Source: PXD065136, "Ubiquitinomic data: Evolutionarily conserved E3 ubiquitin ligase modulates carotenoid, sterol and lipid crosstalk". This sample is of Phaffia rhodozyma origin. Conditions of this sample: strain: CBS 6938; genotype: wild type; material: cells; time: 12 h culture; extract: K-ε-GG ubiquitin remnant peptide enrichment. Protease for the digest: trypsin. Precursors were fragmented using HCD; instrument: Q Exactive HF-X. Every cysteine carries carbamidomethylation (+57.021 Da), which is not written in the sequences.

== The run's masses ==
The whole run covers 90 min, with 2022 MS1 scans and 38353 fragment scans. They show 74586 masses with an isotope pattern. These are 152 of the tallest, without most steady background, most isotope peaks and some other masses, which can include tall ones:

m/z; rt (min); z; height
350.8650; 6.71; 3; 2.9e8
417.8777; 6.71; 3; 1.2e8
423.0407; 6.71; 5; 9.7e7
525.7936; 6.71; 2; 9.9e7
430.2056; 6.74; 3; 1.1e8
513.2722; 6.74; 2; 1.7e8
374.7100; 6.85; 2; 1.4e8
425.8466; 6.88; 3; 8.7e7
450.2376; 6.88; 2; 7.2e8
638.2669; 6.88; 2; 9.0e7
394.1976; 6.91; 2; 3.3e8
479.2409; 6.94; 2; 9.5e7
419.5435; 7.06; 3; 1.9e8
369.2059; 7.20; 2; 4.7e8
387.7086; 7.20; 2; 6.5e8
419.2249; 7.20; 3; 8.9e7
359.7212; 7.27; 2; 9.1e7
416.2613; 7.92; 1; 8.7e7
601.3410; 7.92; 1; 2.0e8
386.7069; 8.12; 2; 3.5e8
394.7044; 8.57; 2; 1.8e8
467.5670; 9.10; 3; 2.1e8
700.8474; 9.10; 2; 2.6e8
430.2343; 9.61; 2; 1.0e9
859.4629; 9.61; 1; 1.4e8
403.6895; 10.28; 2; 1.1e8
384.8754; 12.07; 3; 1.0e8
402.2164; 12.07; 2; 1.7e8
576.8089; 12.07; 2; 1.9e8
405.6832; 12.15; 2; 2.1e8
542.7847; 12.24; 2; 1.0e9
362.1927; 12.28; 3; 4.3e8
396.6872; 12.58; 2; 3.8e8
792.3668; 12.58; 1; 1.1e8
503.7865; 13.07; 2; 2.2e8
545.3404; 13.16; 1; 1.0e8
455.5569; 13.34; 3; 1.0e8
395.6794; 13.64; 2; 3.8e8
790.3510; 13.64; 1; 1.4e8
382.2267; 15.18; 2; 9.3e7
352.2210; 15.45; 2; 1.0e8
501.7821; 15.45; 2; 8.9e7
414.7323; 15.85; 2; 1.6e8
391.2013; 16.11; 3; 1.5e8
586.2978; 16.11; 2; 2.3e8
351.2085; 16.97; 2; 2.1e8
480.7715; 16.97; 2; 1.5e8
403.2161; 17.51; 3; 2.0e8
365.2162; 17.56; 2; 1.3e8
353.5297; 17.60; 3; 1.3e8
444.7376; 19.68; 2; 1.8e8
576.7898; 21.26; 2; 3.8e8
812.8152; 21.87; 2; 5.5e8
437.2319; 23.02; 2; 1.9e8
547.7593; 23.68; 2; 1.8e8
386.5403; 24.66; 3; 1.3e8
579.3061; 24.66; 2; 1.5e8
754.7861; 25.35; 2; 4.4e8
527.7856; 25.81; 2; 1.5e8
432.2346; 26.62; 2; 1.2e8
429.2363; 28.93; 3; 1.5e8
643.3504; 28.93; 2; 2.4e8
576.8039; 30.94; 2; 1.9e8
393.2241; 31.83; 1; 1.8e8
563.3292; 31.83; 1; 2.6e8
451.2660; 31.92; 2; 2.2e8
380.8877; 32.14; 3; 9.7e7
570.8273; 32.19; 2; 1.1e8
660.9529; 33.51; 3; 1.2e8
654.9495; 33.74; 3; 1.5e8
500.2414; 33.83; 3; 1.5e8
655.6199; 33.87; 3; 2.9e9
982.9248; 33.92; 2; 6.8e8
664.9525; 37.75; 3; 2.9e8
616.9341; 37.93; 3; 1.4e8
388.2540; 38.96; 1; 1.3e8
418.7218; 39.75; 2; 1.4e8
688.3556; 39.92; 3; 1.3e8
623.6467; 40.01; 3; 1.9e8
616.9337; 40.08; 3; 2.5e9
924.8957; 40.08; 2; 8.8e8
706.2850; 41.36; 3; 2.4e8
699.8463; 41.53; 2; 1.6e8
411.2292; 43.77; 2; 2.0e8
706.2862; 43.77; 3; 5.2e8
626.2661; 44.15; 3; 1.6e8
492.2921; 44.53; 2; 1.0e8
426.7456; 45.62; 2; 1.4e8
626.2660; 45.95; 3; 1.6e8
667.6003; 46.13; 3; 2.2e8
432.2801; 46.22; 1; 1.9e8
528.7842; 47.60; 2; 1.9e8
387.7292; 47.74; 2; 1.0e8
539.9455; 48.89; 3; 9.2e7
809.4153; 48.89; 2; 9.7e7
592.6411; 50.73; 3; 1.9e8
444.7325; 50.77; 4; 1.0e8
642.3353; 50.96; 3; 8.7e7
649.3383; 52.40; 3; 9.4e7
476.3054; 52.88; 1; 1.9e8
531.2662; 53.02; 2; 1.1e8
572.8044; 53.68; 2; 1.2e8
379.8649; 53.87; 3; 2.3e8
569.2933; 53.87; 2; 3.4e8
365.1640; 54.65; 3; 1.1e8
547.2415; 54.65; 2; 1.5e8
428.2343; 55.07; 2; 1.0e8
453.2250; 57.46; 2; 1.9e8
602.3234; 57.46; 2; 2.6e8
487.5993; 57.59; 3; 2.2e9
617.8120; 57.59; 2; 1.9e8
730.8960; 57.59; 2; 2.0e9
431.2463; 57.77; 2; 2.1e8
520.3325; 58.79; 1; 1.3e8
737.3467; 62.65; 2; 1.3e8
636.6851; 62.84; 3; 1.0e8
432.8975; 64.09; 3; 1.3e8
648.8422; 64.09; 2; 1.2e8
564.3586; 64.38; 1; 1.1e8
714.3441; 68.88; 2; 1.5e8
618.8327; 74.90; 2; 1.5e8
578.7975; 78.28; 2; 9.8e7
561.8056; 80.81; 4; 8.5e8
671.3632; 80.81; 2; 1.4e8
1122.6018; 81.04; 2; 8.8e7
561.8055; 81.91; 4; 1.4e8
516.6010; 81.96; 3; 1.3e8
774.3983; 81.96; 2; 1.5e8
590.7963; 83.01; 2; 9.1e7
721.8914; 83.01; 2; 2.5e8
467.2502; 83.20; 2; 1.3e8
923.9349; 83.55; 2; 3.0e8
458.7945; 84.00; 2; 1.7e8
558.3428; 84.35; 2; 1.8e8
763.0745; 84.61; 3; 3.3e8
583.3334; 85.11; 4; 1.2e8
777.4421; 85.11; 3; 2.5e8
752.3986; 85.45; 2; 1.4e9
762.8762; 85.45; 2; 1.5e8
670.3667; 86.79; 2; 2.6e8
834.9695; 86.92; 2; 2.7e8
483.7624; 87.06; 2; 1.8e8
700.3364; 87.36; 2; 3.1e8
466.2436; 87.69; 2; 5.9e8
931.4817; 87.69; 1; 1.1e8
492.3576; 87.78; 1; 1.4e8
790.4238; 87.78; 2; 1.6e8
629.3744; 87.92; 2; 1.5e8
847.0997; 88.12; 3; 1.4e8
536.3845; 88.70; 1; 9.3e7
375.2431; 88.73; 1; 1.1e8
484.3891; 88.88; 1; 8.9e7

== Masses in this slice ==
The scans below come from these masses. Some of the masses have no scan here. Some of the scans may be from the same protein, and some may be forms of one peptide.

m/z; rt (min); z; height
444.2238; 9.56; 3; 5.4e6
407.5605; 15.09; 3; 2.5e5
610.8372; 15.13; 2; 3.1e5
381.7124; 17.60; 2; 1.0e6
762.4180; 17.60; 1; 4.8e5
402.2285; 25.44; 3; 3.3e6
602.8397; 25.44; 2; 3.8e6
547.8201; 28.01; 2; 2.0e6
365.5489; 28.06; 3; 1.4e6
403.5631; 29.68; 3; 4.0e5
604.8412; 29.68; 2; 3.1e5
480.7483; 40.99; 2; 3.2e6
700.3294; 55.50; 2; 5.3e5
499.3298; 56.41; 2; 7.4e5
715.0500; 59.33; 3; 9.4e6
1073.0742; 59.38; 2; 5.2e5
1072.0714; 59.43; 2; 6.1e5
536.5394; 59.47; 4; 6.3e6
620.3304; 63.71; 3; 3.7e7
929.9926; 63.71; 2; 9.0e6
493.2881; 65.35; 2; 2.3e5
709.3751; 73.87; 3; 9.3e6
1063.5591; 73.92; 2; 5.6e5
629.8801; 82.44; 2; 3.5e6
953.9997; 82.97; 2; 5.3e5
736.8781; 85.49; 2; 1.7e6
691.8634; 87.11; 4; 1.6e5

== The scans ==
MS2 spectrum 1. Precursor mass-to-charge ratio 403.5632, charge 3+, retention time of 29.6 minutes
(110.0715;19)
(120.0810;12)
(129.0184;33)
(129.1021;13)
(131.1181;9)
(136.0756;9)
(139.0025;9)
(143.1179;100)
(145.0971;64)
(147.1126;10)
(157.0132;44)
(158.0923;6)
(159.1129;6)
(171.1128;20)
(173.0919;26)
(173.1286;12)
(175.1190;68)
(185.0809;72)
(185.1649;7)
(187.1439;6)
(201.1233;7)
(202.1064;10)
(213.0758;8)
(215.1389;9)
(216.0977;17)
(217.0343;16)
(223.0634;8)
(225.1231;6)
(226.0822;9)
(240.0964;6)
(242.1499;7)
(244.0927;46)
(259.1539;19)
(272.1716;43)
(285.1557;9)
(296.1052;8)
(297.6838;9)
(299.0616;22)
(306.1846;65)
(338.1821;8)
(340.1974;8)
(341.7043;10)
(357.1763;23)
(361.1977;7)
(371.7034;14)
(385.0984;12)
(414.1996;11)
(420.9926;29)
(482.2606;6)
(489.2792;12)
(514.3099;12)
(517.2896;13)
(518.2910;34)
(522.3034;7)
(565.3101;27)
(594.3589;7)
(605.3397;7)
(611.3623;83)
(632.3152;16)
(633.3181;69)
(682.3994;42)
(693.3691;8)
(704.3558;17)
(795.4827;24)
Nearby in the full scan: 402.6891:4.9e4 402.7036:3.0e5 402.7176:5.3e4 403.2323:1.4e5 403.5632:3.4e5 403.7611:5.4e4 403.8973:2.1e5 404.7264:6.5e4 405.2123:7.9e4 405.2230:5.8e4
Peak annotations:
  175.1190 y1+
  272.1716 y2+
  514.3099 y3+
  611.3623 y4+
  306.1846 y4++
  682.3994 y5+
  341.7043 y5++
  795.4827 y6+
  171.1128 b2+
  285.1557 b3+
  414.1996 b4+
  158.0923 y1-NH3+
  143.1179 a2+
  357.1763 INE internal
Leading candidate: GINEIAPK[+114.0429]PR
Conf.: 99%
From: 60s ribosomal protein l7 (A0A0F7SQN3, Phaffia rhodozyma)

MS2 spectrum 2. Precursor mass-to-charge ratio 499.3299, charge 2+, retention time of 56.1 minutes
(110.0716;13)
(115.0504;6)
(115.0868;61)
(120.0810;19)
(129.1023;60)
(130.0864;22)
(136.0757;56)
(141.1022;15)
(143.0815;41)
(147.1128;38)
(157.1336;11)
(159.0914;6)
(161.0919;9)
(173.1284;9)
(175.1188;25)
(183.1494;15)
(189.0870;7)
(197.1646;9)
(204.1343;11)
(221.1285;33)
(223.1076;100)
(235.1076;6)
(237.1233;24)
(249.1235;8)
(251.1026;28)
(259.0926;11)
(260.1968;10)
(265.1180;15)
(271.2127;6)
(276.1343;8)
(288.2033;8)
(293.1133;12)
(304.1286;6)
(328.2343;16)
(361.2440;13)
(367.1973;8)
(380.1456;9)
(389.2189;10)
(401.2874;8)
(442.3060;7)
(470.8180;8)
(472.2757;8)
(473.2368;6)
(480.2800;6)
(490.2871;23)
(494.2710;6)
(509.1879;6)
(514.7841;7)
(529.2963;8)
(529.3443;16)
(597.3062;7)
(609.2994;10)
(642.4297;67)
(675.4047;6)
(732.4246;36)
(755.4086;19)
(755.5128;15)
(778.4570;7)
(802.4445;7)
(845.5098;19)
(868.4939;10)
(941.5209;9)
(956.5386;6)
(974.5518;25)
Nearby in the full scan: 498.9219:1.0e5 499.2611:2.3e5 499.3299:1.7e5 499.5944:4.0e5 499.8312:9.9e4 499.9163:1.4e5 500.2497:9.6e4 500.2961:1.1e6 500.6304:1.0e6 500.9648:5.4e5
Peak annotations:
  175.1188 y1+
  288.2033 y2+
  401.2874 y3+
  529.3443 y4+
  642.4297 y5+
  755.5128 y6+
  328.2343 a2+
Leading candidate: K[+114.0429]ILQLLR
Conf.: 90%
From: 60s ribosomal protein l7 (A0A0F7SQN3, Phaffia rhodozyma)
Probable co-eluting peptide: KLFQLYGK (2+, m/z 498.80): y1+ 147.1128, y2+ 204.1343, y3+ 367.1973, y4+ 480.2800, y6+ 755.4086, y7+ 868.4939

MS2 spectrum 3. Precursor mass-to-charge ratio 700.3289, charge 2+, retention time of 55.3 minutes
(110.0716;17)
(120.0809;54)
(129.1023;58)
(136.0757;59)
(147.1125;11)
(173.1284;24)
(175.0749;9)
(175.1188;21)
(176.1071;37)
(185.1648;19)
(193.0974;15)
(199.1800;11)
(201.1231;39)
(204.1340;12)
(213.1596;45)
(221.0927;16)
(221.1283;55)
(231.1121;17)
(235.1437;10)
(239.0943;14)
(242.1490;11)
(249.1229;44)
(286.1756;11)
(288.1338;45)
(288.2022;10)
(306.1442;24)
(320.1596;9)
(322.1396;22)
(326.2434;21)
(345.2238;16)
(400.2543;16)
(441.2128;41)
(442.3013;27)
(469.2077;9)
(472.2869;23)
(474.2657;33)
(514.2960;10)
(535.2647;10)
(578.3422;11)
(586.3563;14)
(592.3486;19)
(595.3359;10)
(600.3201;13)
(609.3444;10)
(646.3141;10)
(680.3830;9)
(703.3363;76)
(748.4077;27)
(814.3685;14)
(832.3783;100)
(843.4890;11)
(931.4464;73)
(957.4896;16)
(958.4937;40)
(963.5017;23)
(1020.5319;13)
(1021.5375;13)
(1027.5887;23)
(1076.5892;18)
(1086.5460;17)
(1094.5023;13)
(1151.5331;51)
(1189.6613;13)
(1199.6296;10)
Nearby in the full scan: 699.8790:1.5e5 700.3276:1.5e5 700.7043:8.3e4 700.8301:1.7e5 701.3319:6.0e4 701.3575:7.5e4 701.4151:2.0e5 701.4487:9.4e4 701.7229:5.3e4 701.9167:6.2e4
Peak annotations:
  175.1188 y1+
  288.2022 y2+
  345.2238 y3+
  474.2657 y4+
  646.3141 y6+
  703.3363 y7+
  832.3783 y8+
  931.4464 y9+
  1094.5023 y10+
  1151.5331 y11+
  249.1229 b2+
  306.1442 b3+
  469.2077 b4+
  814.3685 y8-H2O+
  231.1121 b2-H2O+
  288.1338 b3-H2O+
  221.1283 a2+
  441.2128 a4+
  193.0974 GY-CO internal
  221.0927 GY internal
  320.1596 GYV internal
  322.1396 TGY internal
  120.0809 imm(F)
  136.0757 imm(Y)
Leading candidate: FTGYVEGGDEGLR
Conf.: 99%
From: 60s ribosomal protein l7 (A0A0F7SQN3, Phaffia rhodozyma)

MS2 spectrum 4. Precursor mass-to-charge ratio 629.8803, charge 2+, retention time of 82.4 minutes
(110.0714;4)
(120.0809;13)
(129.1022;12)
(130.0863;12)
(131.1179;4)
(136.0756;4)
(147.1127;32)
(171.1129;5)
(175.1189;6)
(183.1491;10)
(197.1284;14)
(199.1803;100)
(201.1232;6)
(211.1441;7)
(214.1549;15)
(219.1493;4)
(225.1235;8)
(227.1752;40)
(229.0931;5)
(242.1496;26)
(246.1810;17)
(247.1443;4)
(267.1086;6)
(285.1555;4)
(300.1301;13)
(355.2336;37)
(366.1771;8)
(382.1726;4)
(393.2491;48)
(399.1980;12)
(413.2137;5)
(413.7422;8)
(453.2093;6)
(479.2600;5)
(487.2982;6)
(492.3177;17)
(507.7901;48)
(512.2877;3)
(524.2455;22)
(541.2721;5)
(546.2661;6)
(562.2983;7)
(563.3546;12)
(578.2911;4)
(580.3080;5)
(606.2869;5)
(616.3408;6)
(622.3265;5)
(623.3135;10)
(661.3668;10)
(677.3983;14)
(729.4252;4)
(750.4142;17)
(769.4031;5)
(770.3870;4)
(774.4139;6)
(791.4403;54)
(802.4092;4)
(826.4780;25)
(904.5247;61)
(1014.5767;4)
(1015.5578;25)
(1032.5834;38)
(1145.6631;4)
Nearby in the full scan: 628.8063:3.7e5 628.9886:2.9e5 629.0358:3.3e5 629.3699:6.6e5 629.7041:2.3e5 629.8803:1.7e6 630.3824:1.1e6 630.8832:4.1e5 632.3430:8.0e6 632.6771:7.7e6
Peak annotations:
  147.1127 y1+
  246.1810 y2+
  393.2491 y3+
  492.3177 y4+
  563.3546 y5+
  677.3983 y6+
  791.4403 y7+
  904.5247 y8+
  1032.5834 y9+
  1145.6631 y10+
  227.1752 b2+
  355.2336 b3+
  129.1022 y1-H2O+
  130.0863 y1-NH3+
  774.4139 y7-NH3+
  1015.5578 y9-NH3+
  750.4142 b7-NH3+
  199.1803 a2+
  171.1129 AV internal
  214.1549 LQ-CO internal
  219.1493 VF-CO internal
  229.0931 NN internal
  242.1496 LQ internal
  247.1443 VF internal
  285.1555 NAV internal
  300.1301 NNA internal
  399.1980 NNAV internal
  413.2137 INNA internal
  120.0809 imm(F)
Leading candidate: LLQINNAVFVK
Conf.: 99%
From: 60s ribosomal protein l7 (A0A0F7SQN3, Phaffia rhodozyma)

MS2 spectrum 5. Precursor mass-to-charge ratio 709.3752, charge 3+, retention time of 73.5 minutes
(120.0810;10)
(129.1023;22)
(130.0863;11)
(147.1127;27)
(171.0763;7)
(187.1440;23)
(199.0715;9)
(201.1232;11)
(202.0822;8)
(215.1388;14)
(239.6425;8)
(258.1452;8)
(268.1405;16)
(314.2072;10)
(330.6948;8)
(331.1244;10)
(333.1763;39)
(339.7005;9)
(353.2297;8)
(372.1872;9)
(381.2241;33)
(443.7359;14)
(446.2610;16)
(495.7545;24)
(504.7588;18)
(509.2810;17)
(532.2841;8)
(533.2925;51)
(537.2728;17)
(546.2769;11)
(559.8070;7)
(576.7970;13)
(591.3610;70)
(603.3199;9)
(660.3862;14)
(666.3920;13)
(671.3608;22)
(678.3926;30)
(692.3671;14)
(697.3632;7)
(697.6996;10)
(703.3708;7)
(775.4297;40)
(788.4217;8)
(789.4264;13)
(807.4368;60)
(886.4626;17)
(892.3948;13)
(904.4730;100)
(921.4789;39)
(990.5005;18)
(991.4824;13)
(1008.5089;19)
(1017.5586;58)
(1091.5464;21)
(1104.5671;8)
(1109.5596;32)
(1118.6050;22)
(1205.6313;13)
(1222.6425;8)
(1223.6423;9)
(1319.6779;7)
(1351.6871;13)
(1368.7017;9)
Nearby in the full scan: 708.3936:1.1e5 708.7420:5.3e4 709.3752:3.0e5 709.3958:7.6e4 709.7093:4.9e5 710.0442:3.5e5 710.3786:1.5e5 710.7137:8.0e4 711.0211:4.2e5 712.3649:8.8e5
Peak annotations:
  147.1127 y1+
  333.1763 y3+
  446.2610 y4+
  533.2925 y5+
  775.4297 y6+
  904.4730 y7+
  1017.5586 y8+
  509.2810 y8++
  1118.6050 y9+
  559.8070 y9++
  1205.6313 y10+
  603.3199 y10++
  1319.6779 y11+
  268.1405 b2+
  381.2241 b3+
  239.6425 b4++
  591.3610 b5+
  678.3926 b6+
  339.7005 b6++
  807.4368 b7+
  921.4789 b8+
  1008.5089 b9+
  504.7588 b9++
  1109.5596 b10+
  1222.6425 b11+
  1351.6871 b12+
  990.5005 b17++
  129.1023 y1-H2O+
  130.0863 y1-NH3+
  258.1452 y2-H2O+
  886.4626 y7-H2O+
  443.7359 y7-H2O++
  660.3862 b6-H2O+
  330.6948 b6-H2O++
  789.4264 b7-H2O+
  991.4824 b9-NH3+
  495.7545 b9-H2O++
  1091.5464 b10-H2O+
  546.2769 b10-H2O++
  353.2297 a3+
  703.3708 p-H2O+++
  187.1440 TI-CO internal
  201.1232 LS internal
  202.0822 NS internal
  215.1388 TI internal
  331.1244 SEN internal
  372.1872 EK[+114.0429] internal
  1223.6423 b11+ isotope
Leading candidate: [-17.0265]-QRIPLSENSTIEK[+114.0429]SLGEK
Conf.: 99%
From: 60s ribosomal protein l7 (A0A0F7SQN3, Phaffia rhodozyma)

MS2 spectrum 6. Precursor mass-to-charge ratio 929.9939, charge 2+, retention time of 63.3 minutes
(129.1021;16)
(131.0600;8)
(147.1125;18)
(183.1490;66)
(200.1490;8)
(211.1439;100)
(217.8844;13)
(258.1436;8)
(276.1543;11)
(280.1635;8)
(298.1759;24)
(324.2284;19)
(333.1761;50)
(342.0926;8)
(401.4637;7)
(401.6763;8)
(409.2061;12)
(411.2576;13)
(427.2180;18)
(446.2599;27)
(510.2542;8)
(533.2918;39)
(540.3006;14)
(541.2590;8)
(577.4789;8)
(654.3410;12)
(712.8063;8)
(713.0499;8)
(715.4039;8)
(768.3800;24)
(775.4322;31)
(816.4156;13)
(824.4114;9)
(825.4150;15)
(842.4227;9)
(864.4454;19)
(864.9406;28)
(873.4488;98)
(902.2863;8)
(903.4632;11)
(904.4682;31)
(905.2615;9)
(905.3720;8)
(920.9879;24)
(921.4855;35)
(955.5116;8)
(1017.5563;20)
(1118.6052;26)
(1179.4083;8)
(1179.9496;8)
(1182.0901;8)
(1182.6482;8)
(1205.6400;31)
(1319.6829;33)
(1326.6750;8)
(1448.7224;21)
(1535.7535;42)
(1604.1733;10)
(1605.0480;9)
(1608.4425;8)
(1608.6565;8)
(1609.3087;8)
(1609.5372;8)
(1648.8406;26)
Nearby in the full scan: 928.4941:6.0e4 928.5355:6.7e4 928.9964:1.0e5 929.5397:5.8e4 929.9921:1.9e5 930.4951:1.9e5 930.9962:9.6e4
Against scan 5, the neutral mass is about 267.13 Da lighter. The peaks in common include scan 5's y4+, y5+, y6+, y7+, y8+, y9+, y10+ and y11+. Shifted by that mass: scan 5's b5+ to 324.2284 (b3+ here), b6+ to 411.2576 (b4+ here), b7+ to 540.3006 (b5+ here), b8+ to 654.3410 (b6+ here), b10+ to 842.4227 (b8+ here).
Peak annotations:
  147.1125 y1+
  276.1543 y2+
  333.1761 y3+
  446.2599 y4+
  533.2918 y5+
  775.4322 y6+
  904.4682 y7+
  1017.5563 y8+
  1118.6052 y9+
  1205.6400 y10+
  1319.6829 y11+
  1448.7224 y12+
  1535.7535 y13+
  768.3800 y13++
  1648.8406 y14+
  873.4488 y15++
  211.1439 b2+
  324.2284 b3+
  411.2576 b4+
  540.3006 b5+
  654.3410 b6+
  842.4227 b8+
  955.5116 b9+
  1326.6750 b11+
  129.1021 y1-H2O+
  258.1436 y2-H2O+
  816.4156 y14-NH3++
  864.4454 y15-H2O++
  864.9406 y15-NH3++
  824.4114 b8-H2O+
  183.1490 a2+
  920.9879 p-H2O++
  921.4855 p-NH3++
  280.1635 PLS-H2O internal
  298.1759 PLS internal
  427.2180 PLSE internal
  541.2590 PLSEN internal
Leading candidate: IPLSENSTIEK[+114.0429]SLGEK
Conf.: 99%
From: 60s ribosomal protein l7 (A0A0F7SQN3, Phaffia rhodozyma)

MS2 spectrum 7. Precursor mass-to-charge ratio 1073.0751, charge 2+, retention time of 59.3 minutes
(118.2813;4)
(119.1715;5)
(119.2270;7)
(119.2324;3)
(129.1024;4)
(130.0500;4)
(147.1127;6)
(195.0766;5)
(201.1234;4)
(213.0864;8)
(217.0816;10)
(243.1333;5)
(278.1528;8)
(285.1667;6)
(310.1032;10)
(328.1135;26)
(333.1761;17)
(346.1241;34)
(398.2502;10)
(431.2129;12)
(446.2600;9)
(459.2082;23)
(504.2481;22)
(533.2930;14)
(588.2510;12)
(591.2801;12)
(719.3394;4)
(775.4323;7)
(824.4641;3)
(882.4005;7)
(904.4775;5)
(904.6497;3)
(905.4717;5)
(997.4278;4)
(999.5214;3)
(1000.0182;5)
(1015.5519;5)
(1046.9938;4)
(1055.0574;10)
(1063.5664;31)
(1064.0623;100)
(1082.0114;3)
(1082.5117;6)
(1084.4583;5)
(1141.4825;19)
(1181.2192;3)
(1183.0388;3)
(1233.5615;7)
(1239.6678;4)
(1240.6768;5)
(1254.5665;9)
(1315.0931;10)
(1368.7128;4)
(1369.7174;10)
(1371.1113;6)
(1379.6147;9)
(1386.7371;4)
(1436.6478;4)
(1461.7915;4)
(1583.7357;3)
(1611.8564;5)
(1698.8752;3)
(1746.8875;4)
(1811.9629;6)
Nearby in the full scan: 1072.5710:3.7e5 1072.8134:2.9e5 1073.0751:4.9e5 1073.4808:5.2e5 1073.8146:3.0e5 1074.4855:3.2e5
Peak annotations:
  147.1127 y1+
  333.1761 y3+
  446.2600 y4+
  533.2930 y5+
  775.4323 y6+
  904.4775 y7+
  285.1667 b2+
  398.2502 b3+
  824.4641 b7+
  1239.6678 b11+
  1368.7128 b12+
  129.1024 y1-H2O+
  999.5214 y17-NH3++
  1063.5664 p-NH3++
  1000.0182 y17-NH3++ isotope
  1064.0623 p-NH3++ isotope
  1240.6768 b11+ isotope
  1369.7174 b12+ isotope
Leading candidate: QRIPLSENSTIEK[+114.0429]SLGEK picked at isotope +2
Conf.: 99%
From: 60s ribosomal protein l7 (A0A0F7SQN3, Phaffia rhodozyma)

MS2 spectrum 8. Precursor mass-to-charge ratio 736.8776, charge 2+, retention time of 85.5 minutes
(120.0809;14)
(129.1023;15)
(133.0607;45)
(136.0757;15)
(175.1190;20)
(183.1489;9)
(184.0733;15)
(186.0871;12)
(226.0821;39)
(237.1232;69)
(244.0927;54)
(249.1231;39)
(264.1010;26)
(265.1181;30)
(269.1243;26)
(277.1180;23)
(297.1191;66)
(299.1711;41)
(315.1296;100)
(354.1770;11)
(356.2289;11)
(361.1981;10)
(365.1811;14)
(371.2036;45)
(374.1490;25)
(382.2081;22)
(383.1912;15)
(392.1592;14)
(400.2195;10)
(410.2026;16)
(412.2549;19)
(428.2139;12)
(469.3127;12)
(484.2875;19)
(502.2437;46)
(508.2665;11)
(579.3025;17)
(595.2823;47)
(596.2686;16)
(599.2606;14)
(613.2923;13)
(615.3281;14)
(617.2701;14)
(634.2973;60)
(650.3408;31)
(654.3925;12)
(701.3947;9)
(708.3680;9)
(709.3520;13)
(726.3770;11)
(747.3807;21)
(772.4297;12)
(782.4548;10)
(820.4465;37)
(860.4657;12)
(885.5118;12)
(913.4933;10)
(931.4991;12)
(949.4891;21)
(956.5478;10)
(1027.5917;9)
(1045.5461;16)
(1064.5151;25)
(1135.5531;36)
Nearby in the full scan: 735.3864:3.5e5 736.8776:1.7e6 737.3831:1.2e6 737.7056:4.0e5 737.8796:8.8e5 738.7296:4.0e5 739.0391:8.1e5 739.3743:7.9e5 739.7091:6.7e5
Peak annotations:
  133.0607 y1+
  264.1010 y2+
  392.1592 y3+
  634.2973 y4+
  747.3807 y5+
  860.4657 y6+
  931.4991 y7+
  1045.5461 y8+
  244.0927 b2+
  315.1296 b3+
  428.2139 b4+
  613.2923 b6+
  726.3770 b7+
  374.1490 y3-H2O+
  617.2701 y4-NH3+
  226.0821 b2-H2O+
  297.1191 b3-H2O+
  410.2026 b4-H2O+
  595.2823 b6-H2O+
  596.2686 b6-NH3+
  708.3680 b7-H2O+
  709.3520 b7-NH3+
  400.2195 a4+
  186.0871 NA internal
  299.1711 NAI internal
  356.2289 IK[+114.0429] internal
  371.2036 K[+114.0429]Q internal
  412.2549 INAL internal
  469.3127 LIK[+114.0429] internal
  484.2875 IK[+114.0429]Q internal
  502.2437 K[+114.0429]QM internal
  615.3281 IK[+114.0429]QM internal
Leading candidate: ENAINALIK[+114.0429]QMN
Conf.: 99%
From: 60s ribosomal protein l7 (A0A0F7SQN3, Phaffia rhodozyma)

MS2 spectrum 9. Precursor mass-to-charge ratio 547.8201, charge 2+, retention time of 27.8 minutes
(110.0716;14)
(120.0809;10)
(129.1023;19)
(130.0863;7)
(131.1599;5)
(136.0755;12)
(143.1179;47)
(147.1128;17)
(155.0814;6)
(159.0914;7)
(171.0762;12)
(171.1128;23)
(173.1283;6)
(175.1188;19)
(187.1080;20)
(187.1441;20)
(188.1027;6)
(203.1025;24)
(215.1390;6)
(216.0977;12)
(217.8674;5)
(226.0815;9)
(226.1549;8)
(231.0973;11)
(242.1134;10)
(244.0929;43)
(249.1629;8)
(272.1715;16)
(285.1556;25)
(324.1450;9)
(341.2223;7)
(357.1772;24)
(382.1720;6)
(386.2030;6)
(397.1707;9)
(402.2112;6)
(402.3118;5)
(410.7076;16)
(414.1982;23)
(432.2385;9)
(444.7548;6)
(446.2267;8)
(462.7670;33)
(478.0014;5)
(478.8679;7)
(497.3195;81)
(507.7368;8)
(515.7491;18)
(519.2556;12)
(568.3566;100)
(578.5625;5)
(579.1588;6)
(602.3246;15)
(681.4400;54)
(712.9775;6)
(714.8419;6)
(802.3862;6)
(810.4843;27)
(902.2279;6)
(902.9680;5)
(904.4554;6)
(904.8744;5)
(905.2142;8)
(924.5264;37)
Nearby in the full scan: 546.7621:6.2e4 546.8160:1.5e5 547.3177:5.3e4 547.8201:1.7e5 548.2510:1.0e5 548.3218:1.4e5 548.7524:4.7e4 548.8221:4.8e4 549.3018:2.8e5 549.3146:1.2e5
Compared with scan 1, this peptide measures about 114.04 Da lighter. Recurring here: scan 1's b2+, b3+, b4+, y1+ and y2+. Shifted by that mass: that scan's y4+ to 497.3195, y5+ to 568.3566, y6+ to 681.4400.
Peak annotations:
  175.1188 y1+
  272.1715 y2+
  497.3195 y4+
  568.3566 y5+
  681.4400 y6+
  341.2223 y6++
  810.4843 y7+
  924.5264 y8+
  462.7670 y8++
  171.1128 b2+
  285.1556 b3+
  414.1982 b4+
  397.1707 b4-NH3+
  143.1179 a2+
  386.2030 a4+
  216.0977 NE-CO internal
  226.0815 NE-H2O internal
  226.1549 PK internal
  244.0929 NE internal
  357.1772 INE internal
Leading candidate: GINEIAPKPR
Conf.: 99%
From: 60s ribosomal protein l7 (A0A0F7SQN3, Phaffia rhodozyma)

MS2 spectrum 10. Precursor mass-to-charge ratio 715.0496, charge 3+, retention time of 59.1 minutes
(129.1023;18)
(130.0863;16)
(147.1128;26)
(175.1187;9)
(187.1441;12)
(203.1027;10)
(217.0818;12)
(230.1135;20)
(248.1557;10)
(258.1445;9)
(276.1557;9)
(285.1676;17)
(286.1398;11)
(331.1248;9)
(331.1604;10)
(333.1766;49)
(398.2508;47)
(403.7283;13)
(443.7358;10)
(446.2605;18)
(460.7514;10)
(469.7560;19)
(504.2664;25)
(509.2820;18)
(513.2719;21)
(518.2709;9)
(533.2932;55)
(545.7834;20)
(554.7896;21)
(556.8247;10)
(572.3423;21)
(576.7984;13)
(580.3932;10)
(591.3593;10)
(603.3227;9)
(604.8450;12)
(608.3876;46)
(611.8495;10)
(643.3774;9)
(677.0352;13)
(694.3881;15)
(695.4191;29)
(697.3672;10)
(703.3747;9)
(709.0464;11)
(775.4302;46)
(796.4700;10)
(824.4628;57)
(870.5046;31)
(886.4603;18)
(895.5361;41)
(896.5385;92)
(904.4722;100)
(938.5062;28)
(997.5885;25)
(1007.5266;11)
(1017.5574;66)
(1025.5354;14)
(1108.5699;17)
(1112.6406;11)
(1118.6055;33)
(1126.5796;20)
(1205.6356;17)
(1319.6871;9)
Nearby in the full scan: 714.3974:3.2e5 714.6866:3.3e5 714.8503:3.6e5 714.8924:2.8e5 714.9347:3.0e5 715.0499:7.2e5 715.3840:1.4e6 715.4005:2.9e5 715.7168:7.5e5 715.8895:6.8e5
Against scan 5, this peptide measures about 17.02 Da heavier. The peaks in common include scan 5's y6+, y7+, y8+, y8++, y9+, y10+, y10++ and y11+. Moved by the same mass, divided by the ion's charge: scan 5's b2+ to 285.1676, b3+ to 398.2508, b4++ to 248.1557, b5+ to 608.3876, b6+ to 695.4191.
Peak annotations:
  147.1128 y1+
  276.1557 y2+
  333.1766 y3+
  446.2605 y4+
  533.2932 y5+
  775.4302 y6+
  904.4722 y7+
  1017.5574 y8+
  509.2820 y8++
  1118.6055 y9+
  1205.6356 y10+
  603.3227 y10++
  1319.6871 y11+
  285.1676 b2+
  398.2508 b3+
  248.1557 b4++
  608.3876 b5+
  695.4191 b6+
  824.4628 b7+
  938.5062 b8+
  469.7560 b8++
  1025.5354 b9+
  513.2719 b9++
  1126.5796 b10+
  129.1023 y1-H2O+
  130.0863 y1-NH3+
  258.1445 y2-H2O+
  886.4603 y7-H2O+
  443.7358 y7-H2O++
  591.3593 b5-NH3+
  403.7283 b7-H2O++
  460.7514 b8-H2O++
  1007.5266 b9-H2O+
  504.2664 b9-H2O++
  1108.5699 b10-H2O+
  554.7896 b10-H2O++
  580.3932 a5+
  796.4700 a7+
  709.0464 p-H2O+++
  217.0818 SE internal
  331.1248 SEN internal
Leading candidate: QRIPLSENSTIEK[+114.0429]SLGEK
Conf.: 98%
From: 60s ribosomal protein l7 (A0A0F7SQN3, Phaffia rhodozyma)

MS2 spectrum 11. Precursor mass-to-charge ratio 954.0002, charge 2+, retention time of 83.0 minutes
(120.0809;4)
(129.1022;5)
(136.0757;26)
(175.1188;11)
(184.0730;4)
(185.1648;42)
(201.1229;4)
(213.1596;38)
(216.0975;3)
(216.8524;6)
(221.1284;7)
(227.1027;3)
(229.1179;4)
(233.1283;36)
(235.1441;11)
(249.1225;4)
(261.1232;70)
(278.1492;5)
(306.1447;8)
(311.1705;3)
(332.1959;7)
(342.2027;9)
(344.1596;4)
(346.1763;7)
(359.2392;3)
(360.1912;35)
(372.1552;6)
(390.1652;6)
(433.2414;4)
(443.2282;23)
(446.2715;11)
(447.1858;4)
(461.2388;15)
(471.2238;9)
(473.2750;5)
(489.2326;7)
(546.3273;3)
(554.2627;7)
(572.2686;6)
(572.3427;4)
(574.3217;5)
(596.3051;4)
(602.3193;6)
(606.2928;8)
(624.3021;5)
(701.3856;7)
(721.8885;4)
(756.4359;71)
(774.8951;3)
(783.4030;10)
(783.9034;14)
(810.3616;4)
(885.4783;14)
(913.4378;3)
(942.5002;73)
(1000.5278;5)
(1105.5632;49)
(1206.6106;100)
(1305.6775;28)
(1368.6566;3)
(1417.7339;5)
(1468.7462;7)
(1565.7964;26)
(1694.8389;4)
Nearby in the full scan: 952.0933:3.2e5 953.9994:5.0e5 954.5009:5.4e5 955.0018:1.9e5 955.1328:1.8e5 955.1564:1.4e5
Peak annotations:
  175.1188 y1+
  359.2392 y3+
  446.2715 y4+
  756.4359 y7+
  885.4783 y8+
  942.5002 y9+
  1105.5632 y10+
  1206.6106 y11+
  1305.6775 y12+
  1468.7462 y13+
  1565.7964 y14+
  783.4030 y14++
  1694.8389 y15+
  213.1596 b2+
  342.2027 b3+
  602.3193 b5+
  701.3856 b6+
  774.8951 y14-NH3++
  185.1648 a2+
  574.3217 a5+
  201.1229 VT internal
  227.1027 EP internal
  229.1179 VE internal
  233.1283 PY-CO internal
  261.1232 PY internal
  311.1705 PNV internal
  360.1912 PYV internal
  372.1552 EPY-H2O internal
  390.1652 EPY internal
  447.1858 YGEP internal
  461.2388 PYVT internal
  489.2326 VEPY internal
  624.3021 PYVTY internal
  136.0757 imm(Y)
  783.9034 y14++ isotope
Leading candidate: LVEPYVTYGEPNVSAIR
Conf.: 99%
From: 60s ribosomal protein l7 (A0A0F7SQN3, Phaffia rhodozyma)

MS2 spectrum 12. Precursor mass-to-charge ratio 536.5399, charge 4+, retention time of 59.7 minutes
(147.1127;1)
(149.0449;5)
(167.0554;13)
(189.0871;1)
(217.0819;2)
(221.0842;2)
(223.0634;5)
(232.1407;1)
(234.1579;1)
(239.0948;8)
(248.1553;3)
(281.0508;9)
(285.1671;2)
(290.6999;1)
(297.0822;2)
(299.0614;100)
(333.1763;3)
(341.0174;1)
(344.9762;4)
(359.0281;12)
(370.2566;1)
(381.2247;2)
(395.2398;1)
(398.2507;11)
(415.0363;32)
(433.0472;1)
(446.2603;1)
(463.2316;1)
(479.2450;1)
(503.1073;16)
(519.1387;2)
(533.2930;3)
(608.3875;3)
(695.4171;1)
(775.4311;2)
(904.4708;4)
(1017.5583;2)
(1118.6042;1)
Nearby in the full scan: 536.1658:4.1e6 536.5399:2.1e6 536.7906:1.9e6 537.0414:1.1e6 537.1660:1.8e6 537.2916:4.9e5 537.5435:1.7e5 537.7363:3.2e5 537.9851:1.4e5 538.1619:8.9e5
Same neutral mass as scan 10, in a different charge state. Recurring here: scan 10's y1+, y3+, y4+, y5+, y6+, y7+, y8+ and y9+.
Peak annotations:
  147.1127 y1+
  333.1763 y3+
  446.2603 y4+
  533.2930 y5+
  775.4311 y6+
  904.4708 y7+
  1017.5583 y8+
  1118.6042 y9+
  285.1671 b2+
  398.2507 b3+
  248.1553 b4++
  608.3875 b5+
  695.4171 b6+
  381.2247 b3-NH3+
  370.2566 a3+
Leading candidate: QRIPLSENSTIEK[+114.0429]SLGEK
Conf.: 99%
From: 60s ribosomal protein l7 (A0A0F7SQN3, Phaffia rhodozyma)

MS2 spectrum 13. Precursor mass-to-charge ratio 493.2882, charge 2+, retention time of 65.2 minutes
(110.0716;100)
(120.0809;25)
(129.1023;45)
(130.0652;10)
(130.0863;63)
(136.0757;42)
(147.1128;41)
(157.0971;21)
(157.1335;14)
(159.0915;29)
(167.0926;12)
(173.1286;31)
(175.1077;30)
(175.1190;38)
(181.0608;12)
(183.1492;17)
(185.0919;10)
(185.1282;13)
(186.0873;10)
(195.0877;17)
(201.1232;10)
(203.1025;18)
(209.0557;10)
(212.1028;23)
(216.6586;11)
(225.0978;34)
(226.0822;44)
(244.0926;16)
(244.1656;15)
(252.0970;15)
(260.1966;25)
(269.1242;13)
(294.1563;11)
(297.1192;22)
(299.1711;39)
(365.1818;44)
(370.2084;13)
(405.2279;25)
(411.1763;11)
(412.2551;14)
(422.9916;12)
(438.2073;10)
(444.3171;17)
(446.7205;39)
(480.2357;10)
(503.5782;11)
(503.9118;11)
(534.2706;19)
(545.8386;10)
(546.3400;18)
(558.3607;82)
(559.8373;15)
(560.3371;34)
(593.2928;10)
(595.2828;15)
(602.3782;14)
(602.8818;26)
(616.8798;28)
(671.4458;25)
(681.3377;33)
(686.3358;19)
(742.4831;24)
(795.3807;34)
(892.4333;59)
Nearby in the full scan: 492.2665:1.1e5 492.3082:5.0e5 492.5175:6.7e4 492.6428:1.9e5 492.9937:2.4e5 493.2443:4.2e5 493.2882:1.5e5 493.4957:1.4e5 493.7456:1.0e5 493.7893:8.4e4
Against scan 8, this peptide measures about 487.18 Da lighter. Shared peaks include scan 8's b2+. Shifted by that mass: that scan's y4+ to 147.1128 (y1+ here), y5+ to 260.1966 (y2+ here), y7+ to 444.3171 (y4+ here), y8+ to 558.3607 (y5+ here).
Peak annotations:
  147.1128 y1+
  260.1966 y2+
  444.3171 y4+
  558.3607 y5+
  671.4458 y6+
  742.4831 y7+
  244.0926 b2+
  129.1023 y1-H2O+
  130.0863 y1-NH3+
  226.0822 b2-H2O+
  297.1192 b3-H2O+
  595.2828 b6-H2O+
  299.1711 NAI internal
  370.2084 AINA internal
  412.2551 INAL internal
Leading candidate: ENAINALIK
Conf.: 99%
From: 60s ribosomal protein l7 (A0A0F7SQN3, Phaffia rhodozyma)

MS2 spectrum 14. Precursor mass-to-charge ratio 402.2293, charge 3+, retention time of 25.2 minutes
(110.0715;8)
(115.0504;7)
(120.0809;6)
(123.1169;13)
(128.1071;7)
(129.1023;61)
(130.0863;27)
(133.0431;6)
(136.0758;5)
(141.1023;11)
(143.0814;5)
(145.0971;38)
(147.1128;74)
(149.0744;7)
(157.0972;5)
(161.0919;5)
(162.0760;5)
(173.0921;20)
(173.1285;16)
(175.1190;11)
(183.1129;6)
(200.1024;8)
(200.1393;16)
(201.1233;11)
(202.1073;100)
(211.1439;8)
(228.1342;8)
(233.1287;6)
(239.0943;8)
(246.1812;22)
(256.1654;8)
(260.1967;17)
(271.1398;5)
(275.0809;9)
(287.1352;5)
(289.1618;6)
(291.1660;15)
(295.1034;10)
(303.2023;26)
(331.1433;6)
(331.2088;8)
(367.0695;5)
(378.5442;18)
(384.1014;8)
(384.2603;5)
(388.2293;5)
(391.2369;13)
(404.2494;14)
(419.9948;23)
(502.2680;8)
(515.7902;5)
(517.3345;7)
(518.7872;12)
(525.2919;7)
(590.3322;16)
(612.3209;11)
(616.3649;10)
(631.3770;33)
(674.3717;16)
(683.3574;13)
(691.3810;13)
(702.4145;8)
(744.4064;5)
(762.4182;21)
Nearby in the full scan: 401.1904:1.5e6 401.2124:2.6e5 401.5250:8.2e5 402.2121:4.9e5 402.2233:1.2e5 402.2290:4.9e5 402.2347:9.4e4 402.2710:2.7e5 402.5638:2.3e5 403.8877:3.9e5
Peak annotations:
  147.1128 y1+
  260.1967 y2+
  391.2369 y3+
  590.3322 y5+
  691.3810 y6+
  762.4182 y7+
  201.1233 b2+
  129.1023 y1-H2O+
  130.0863 y1-NH3+
  502.2680 y4-NH3+
  744.4064 y7-H2O+
  183.1129 b2-H2O+
  173.1285 a2+
  331.1433 AQM internal
Leading candidate: VTK[+114.0429]ATAQMLK
Conf.: 99%
From: 60s ribosomal protein l7 (A0A0F7SQN3, Phaffia rhodozyma)
Probable co-eluting peptide: MCNLASHVNR (3+, m/z 401.19): y1+ 175.1190, y2+ 289.1618, y3+ 388.2293, y4+ 525.2919, y5+ 612.3209, y6+ 683.3574

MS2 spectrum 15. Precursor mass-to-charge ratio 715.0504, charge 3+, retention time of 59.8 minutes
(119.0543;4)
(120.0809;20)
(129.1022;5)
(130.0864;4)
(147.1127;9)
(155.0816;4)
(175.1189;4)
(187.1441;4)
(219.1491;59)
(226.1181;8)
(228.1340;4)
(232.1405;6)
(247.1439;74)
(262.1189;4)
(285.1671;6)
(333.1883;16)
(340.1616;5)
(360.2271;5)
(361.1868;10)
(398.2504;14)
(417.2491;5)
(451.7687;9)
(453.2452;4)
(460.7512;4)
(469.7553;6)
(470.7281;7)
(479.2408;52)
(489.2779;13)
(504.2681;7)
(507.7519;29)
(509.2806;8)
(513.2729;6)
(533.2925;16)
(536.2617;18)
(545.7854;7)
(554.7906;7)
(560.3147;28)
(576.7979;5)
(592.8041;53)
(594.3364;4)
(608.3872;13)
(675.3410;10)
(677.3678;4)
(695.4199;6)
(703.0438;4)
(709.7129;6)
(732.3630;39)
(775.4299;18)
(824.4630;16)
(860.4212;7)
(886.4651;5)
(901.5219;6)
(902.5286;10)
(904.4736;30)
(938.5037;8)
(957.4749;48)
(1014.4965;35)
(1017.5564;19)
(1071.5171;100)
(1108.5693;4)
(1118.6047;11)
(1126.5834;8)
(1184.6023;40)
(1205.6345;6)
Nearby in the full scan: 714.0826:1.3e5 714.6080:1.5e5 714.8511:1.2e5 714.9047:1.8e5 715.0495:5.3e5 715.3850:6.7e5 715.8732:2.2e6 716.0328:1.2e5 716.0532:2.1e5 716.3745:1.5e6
The same neutral mass as scan 12, at another charge and at about the same time. The peaks in common include that scan's b5+, b6+, y1+, y5+, y6+, y7+, y8+ and y9+.
Peak annotations:
  147.1127 y1+
  533.2925 y5+
  775.4299 y6+
  904.4736 y7+
  1017.5564 y8+
  509.2806 y8++
  1118.6047 y9+
  1205.6345 y10+
  285.1671 b2+
  398.2504 b3+
  608.3872 b5+
  695.4199 b6+
  824.4630 b7+
  938.5037 b8+
  469.7553 b8++
  513.2729 b9++
  1126.5834 b10+
  129.1022 y1-H2O+
  130.0864 y1-NH3+
  886.4651 y7-H2O+
  460.7512 b8-H2O++
  504.2681 b9-H2O++
  1108.5693 b10-H2O+
  554.7906 b10-H2O++
Leading candidate: QRIPLSENSTIEK[+114.0429]SLGEK
Conf.: 99%
From: 60s ribosomal protein l7 (A0A0F7SQN3, Phaffia rhodozyma)
Probable co-eluting peptide: FVIGGPQGDAGVTGR (2+, m/z 715.87): y1+ 175.1189, y2+ 232.1405, b2+ 247.1439, y3+ 333.1883, b3+ 360.2271, b4+ 417.2491, y5+ 489.2779, y6+ 560.3147, y7+ 675.3410, y8+ 732.3630, y9+ 860.4212, y10+ 957.4749, y11+ 1014.4965, y12+ 1071.5171, y13+ 1184.6023

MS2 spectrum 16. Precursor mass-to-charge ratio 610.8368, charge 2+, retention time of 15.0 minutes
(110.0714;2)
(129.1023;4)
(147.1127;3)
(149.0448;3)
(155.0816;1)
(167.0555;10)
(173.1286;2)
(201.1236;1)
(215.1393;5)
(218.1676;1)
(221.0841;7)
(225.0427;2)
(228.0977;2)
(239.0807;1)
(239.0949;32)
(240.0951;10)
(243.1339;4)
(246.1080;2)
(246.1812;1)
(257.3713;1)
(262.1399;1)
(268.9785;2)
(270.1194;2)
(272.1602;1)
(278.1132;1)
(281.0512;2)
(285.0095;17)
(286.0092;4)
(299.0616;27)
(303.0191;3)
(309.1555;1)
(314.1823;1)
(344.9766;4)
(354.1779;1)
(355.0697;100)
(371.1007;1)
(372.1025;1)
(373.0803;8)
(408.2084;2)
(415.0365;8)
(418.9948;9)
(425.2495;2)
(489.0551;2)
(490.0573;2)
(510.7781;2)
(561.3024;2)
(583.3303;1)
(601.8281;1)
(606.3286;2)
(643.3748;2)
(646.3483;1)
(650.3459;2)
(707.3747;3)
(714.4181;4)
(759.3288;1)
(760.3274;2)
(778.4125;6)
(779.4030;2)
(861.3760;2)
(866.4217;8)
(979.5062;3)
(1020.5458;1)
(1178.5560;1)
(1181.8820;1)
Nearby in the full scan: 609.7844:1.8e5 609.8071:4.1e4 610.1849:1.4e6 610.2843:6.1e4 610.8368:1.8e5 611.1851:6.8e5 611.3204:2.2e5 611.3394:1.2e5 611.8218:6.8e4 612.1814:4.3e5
Against scan 14, this peptide measures about 15.99 Da heavier. The peaks in common include that scan's b2+ and y1+. Moved by the same mass: scan 14's y5+ to 606.3286, y6+ to 707.3747, y7+ to 778.4125.
Peak annotations:
  147.1127 y1+
  606.3286 y5+
  707.3747 y6+
  778.4125 y7+
  1020.5458 y8+
  510.7781 y8++
  561.3024 y9++
  201.1236 b2+
  129.1023 y1-H2O+
  643.3748 y6-CH4SO+
  714.4181 y7-CH4SO+
  425.2495 b3-H2O+
  173.1286 a2+
  601.8281 p-H2O++
Leading candidate: VTK[+114.0429]ATAQM[+15.9949]LK
Conf.: 90%
From: 60s ribosomal protein l7 (A0A0F7SQN3, Phaffia rhodozyma)

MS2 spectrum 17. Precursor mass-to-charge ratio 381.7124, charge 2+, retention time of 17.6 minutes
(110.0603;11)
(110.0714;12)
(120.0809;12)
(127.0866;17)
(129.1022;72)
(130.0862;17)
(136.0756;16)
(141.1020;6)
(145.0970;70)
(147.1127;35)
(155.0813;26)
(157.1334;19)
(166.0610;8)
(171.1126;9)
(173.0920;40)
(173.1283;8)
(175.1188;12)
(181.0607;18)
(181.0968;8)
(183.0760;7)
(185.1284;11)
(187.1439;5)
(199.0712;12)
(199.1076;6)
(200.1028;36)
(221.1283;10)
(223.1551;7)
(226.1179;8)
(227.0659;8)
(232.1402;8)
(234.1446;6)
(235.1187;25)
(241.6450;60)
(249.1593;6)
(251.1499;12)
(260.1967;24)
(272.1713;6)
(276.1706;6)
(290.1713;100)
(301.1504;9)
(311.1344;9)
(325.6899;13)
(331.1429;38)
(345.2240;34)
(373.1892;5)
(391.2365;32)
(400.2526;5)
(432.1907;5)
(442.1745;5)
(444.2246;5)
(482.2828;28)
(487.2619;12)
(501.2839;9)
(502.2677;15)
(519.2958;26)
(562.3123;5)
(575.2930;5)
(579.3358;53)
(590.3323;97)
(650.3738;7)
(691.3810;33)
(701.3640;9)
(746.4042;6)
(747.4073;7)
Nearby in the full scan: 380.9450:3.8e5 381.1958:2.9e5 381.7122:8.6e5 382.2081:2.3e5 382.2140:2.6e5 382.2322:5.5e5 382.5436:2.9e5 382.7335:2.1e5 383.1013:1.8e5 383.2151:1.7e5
Compared with scan 14, this peptide measures about 442.26 Da lighter. The peaks in common include scan 14's y1+, y2+, y3+, y5+ and y6+.
Peak annotations:
  147.1127 y1+
  260.1967 y2+
  391.2365 y3+
  519.2958 y4+
  590.3323 y5+
  691.3810 y6+
  173.0920 b2+
  129.1022 y1-H2O+
  130.0862 y1-NH3+
  501.2839 y4-H2O+
  502.2677 y4-NH3+
  155.0813 b2-H2O+
  226.1179 b3-H2O+
  145.0970 a2+
  301.1504 TAQ internal
  331.1429 AQM internal
  373.1892 QML internal
  432.1907 TAQM internal
  444.2246 AQML internal
Leading candidate: ATAQMLK
Conf.: 99%
From: 60s ribosomal protein l7 (A0A0F7SQN3, Phaffia rhodozyma)

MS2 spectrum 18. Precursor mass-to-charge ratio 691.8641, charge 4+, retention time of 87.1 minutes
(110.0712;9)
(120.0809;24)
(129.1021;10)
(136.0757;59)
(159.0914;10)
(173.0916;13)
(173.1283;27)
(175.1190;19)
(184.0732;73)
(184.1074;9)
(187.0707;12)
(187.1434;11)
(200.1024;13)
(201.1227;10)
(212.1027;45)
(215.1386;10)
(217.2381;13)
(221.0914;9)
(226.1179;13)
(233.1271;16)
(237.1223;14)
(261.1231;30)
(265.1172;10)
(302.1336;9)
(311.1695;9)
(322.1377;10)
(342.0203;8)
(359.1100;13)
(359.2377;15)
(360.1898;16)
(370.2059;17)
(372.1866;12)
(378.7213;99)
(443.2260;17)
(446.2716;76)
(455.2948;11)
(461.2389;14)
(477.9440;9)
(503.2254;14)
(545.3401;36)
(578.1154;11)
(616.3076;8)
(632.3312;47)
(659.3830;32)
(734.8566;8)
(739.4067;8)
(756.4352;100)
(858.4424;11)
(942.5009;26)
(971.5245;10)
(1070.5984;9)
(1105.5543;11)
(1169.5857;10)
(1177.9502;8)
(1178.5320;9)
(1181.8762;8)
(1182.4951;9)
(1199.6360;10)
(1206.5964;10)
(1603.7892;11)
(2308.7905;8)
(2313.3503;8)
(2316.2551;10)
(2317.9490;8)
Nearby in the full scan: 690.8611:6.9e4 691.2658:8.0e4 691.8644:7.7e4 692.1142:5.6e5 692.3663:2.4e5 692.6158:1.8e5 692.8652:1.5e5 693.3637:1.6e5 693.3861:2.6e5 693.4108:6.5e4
Compared with scan 11, the neutral mass is about 857.44 Da heavier. Shared peaks include scan 11's y1+, y3+, y4+, y7+, y9+, y10+ and y11+. Shifted by that mass: that scan's b2+ to 1070.5984 (b9+ here), b3+ to 1199.6360 (b10+ here).
Peak annotations:
  175.1190 y1+
  359.2377 y3+
  446.2716 y4+
  545.3401 y5+
  659.3830 y6+
  756.4352 y7+
  378.7213 y7++
  942.5009 y9+
  1105.5543 y10+
  1206.5964 y11+
  173.0916 b2+
  372.1866 b4+
  503.2254 b5+
  616.3076 b6+
  858.4424 b7+
  971.5245 b8+
  1070.5984 b9+
  1199.6360 b10+
  739.4067 y7-NH3+
  370.2059 y7-NH3++
  226.1179 b3-H2O+
  173.1283 VT-CO internal
  184.1074 PN-CO internal
  187.0707 GE internal
  200.1024 AQ internal
  201.1227 VT internal
  212.1027 PN internal
  221.0914 YG internal
  233.1271 PY-CO internal
  237.1223 TY-CO internal
  261.1231 PY internal
  265.1172 TY internal
  311.1695 PNV internal
  322.1377 TYG internal
  360.1898 PYV internal
  455.2948 K[+114.0429]LV internal
  461.2389 PYVT internal
  136.0757 imm(Y)
Leading candidate: ATAQMLK[+114.0429]LVEPYVTYGEPNVSAIR
Conf.: 99%
From: 60s ribosomal protein l7 (A0A0F7SQN3, Phaffia rhodozyma)

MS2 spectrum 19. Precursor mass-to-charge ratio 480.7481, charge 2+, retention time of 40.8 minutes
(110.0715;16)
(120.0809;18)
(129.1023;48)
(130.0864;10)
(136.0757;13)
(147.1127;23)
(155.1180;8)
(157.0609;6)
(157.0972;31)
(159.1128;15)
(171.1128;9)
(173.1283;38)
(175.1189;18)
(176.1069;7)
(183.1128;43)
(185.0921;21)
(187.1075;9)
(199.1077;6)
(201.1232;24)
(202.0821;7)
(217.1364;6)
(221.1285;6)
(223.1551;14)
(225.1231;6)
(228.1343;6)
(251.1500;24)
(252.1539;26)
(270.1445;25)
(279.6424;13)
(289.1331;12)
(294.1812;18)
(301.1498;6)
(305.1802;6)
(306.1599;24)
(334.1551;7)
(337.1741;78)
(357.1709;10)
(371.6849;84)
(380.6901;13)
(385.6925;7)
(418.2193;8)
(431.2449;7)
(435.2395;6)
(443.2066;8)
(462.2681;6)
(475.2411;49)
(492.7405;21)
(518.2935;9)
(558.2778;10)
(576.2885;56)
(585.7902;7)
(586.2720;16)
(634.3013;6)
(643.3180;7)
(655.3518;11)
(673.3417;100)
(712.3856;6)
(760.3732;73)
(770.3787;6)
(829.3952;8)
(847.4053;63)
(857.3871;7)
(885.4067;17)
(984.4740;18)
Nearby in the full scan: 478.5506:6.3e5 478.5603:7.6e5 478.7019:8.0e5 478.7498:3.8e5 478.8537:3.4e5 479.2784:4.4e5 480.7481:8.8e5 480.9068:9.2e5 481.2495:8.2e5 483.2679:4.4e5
Peak annotations:
  175.1189 y1+
  418.2193 y3+
  475.2411 y4+
  576.2885 y5+
  673.3417 y6+
  337.1741 y6++
  760.3732 y7+
  380.6901 y7++
  847.4053 y8+
  201.1232 b2+
  558.2778 y5-H2O+
  279.6424 y5-H2O++
  371.6849 y7-H2O++
  829.3952 y8-H2O+
  183.1128 b2-H2O+
  270.1445 b3-H2O+
  173.1283 a2+
  157.0972 SP-CO internal
  171.1128 PT-CO internal
  185.0921 SP internal
  199.1077 PT internal
Leading candidate: LSSPTGGWR
Conf.: 99%
From: 60s ribosomal protein l7 (A0A0F7SQN3, Phaffia rhodozyma)

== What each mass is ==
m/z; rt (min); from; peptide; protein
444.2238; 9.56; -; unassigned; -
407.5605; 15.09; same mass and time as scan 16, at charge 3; VTK[+114.0429]ATAQM[+15.9949]LK; 60s ribosomal protein l7 (A0A0F7SQN3)
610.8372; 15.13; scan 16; VTK[+114.0429]ATAQM[+15.9949]LK; 60s ribosomal protein l7 (A0A0F7SQN3)
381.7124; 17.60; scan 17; ATAQMLK; 60s ribosomal protein l7 (A0A0F7SQN3)
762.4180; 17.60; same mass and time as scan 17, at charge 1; ATAQMLK; 60s ribosomal protein l7 (A0A0F7SQN3)
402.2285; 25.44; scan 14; VTK[+114.0429]ATAQMLK; 60s ribosomal protein l7 (A0A0F7SQN3)
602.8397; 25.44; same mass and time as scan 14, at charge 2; VTK[+114.0429]ATAQMLK; 60s ribosomal protein l7 (A0A0F7SQN3)
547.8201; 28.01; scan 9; GINEIAPKPR; 60s ribosomal protein l7 (A0A0F7SQN3)
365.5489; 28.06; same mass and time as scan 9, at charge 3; GINEIAPKPR; 60s ribosomal protein l7 (A0A0F7SQN3)
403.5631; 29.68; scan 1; GINEIAPK[+114.0429]PR; 60s ribosomal protein l7 (A0A0F7SQN3)
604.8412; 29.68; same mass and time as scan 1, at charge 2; GINEIAPK[+114.0429]PR; 60s ribosomal protein l7 (A0A0F7SQN3)
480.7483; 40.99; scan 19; LSSPTGGWR; 60s ribosomal protein l7 (A0A0F7SQN3)
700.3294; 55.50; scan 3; FTGYVEGGDEGLR; 60s ribosomal protein l7 (A0A0F7SQN3)
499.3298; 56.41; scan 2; K[+114.0429]ILQLLR; 60s ribosomal protein l7 (A0A0F7SQN3)
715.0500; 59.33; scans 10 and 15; QRIPLSENSTIEK[+114.0429]SLGEK; 60s ribosomal protein l7 (A0A0F7SQN3)
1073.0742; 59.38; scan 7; QRIPLSENSTIEK[+114.0429]SLGEK picked at isotope +2; 60s ribosomal protein l7 (A0A0F7SQN3)
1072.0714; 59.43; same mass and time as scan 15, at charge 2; QRIPLSENSTIEK[+114.0429]SLGEK; 60s ribosomal protein l7 (A0A0F7SQN3)
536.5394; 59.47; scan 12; QRIPLSENSTIEK[+114.0429]SLGEK; 60s ribosomal protein l7 (A0A0F7SQN3)
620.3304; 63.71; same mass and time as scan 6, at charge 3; IPLSENSTIEK[+114.0429]SLGEK; 60s ribosomal protein l7 (A0A0F7SQN3)
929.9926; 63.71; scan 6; IPLSENSTIEK[+114.0429]SLGEK; 60s ribosomal protein l7 (A0A0F7SQN3)
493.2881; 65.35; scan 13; ENAINALIK; 60s ribosomal protein l7 (A0A0F7SQN3)
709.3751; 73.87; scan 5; [-17.0265]-QRIPLSENSTIEK[+114.0429]SLGEK; 60s ribosomal protein l7 (A0A0F7SQN3)
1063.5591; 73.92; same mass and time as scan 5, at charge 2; [-17.0265]-QRIPLSENSTIEK[+114.0429]SLGEK; 60s ribosomal protein l7 (A0A0F7SQN3)
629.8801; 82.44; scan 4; LLQINNAVFVK; 60s ribosomal protein l7 (A0A0F7SQN3)
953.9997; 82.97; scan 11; LVEPYVTYGEPNVSAIR; 60s ribosomal protein l7 (A0A0F7SQN3)
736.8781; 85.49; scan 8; ENAINALIK[+114.0429]QMN; 60s ribosomal protein l7 (A0A0F7SQN3)
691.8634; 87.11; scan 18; ATAQMLK[+114.0429]LVEPYVTYGEPNVSAIR; 60s ribosomal protein l7 (A0A0F7SQN3)

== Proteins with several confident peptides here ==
- Scans 1, 2, 3, 4, 5, 6, 7, 8, 9, 10, 11, 12, 13, 14, 15, 16, 17, 18 and 19: 13 peptides of 60s ribosomal protein l7 (A0A0F7SQN3, Phaffia rhodozyma). These scans cover residues 98-152, 166-183, 214-222 and 226-250 of its 250 residues.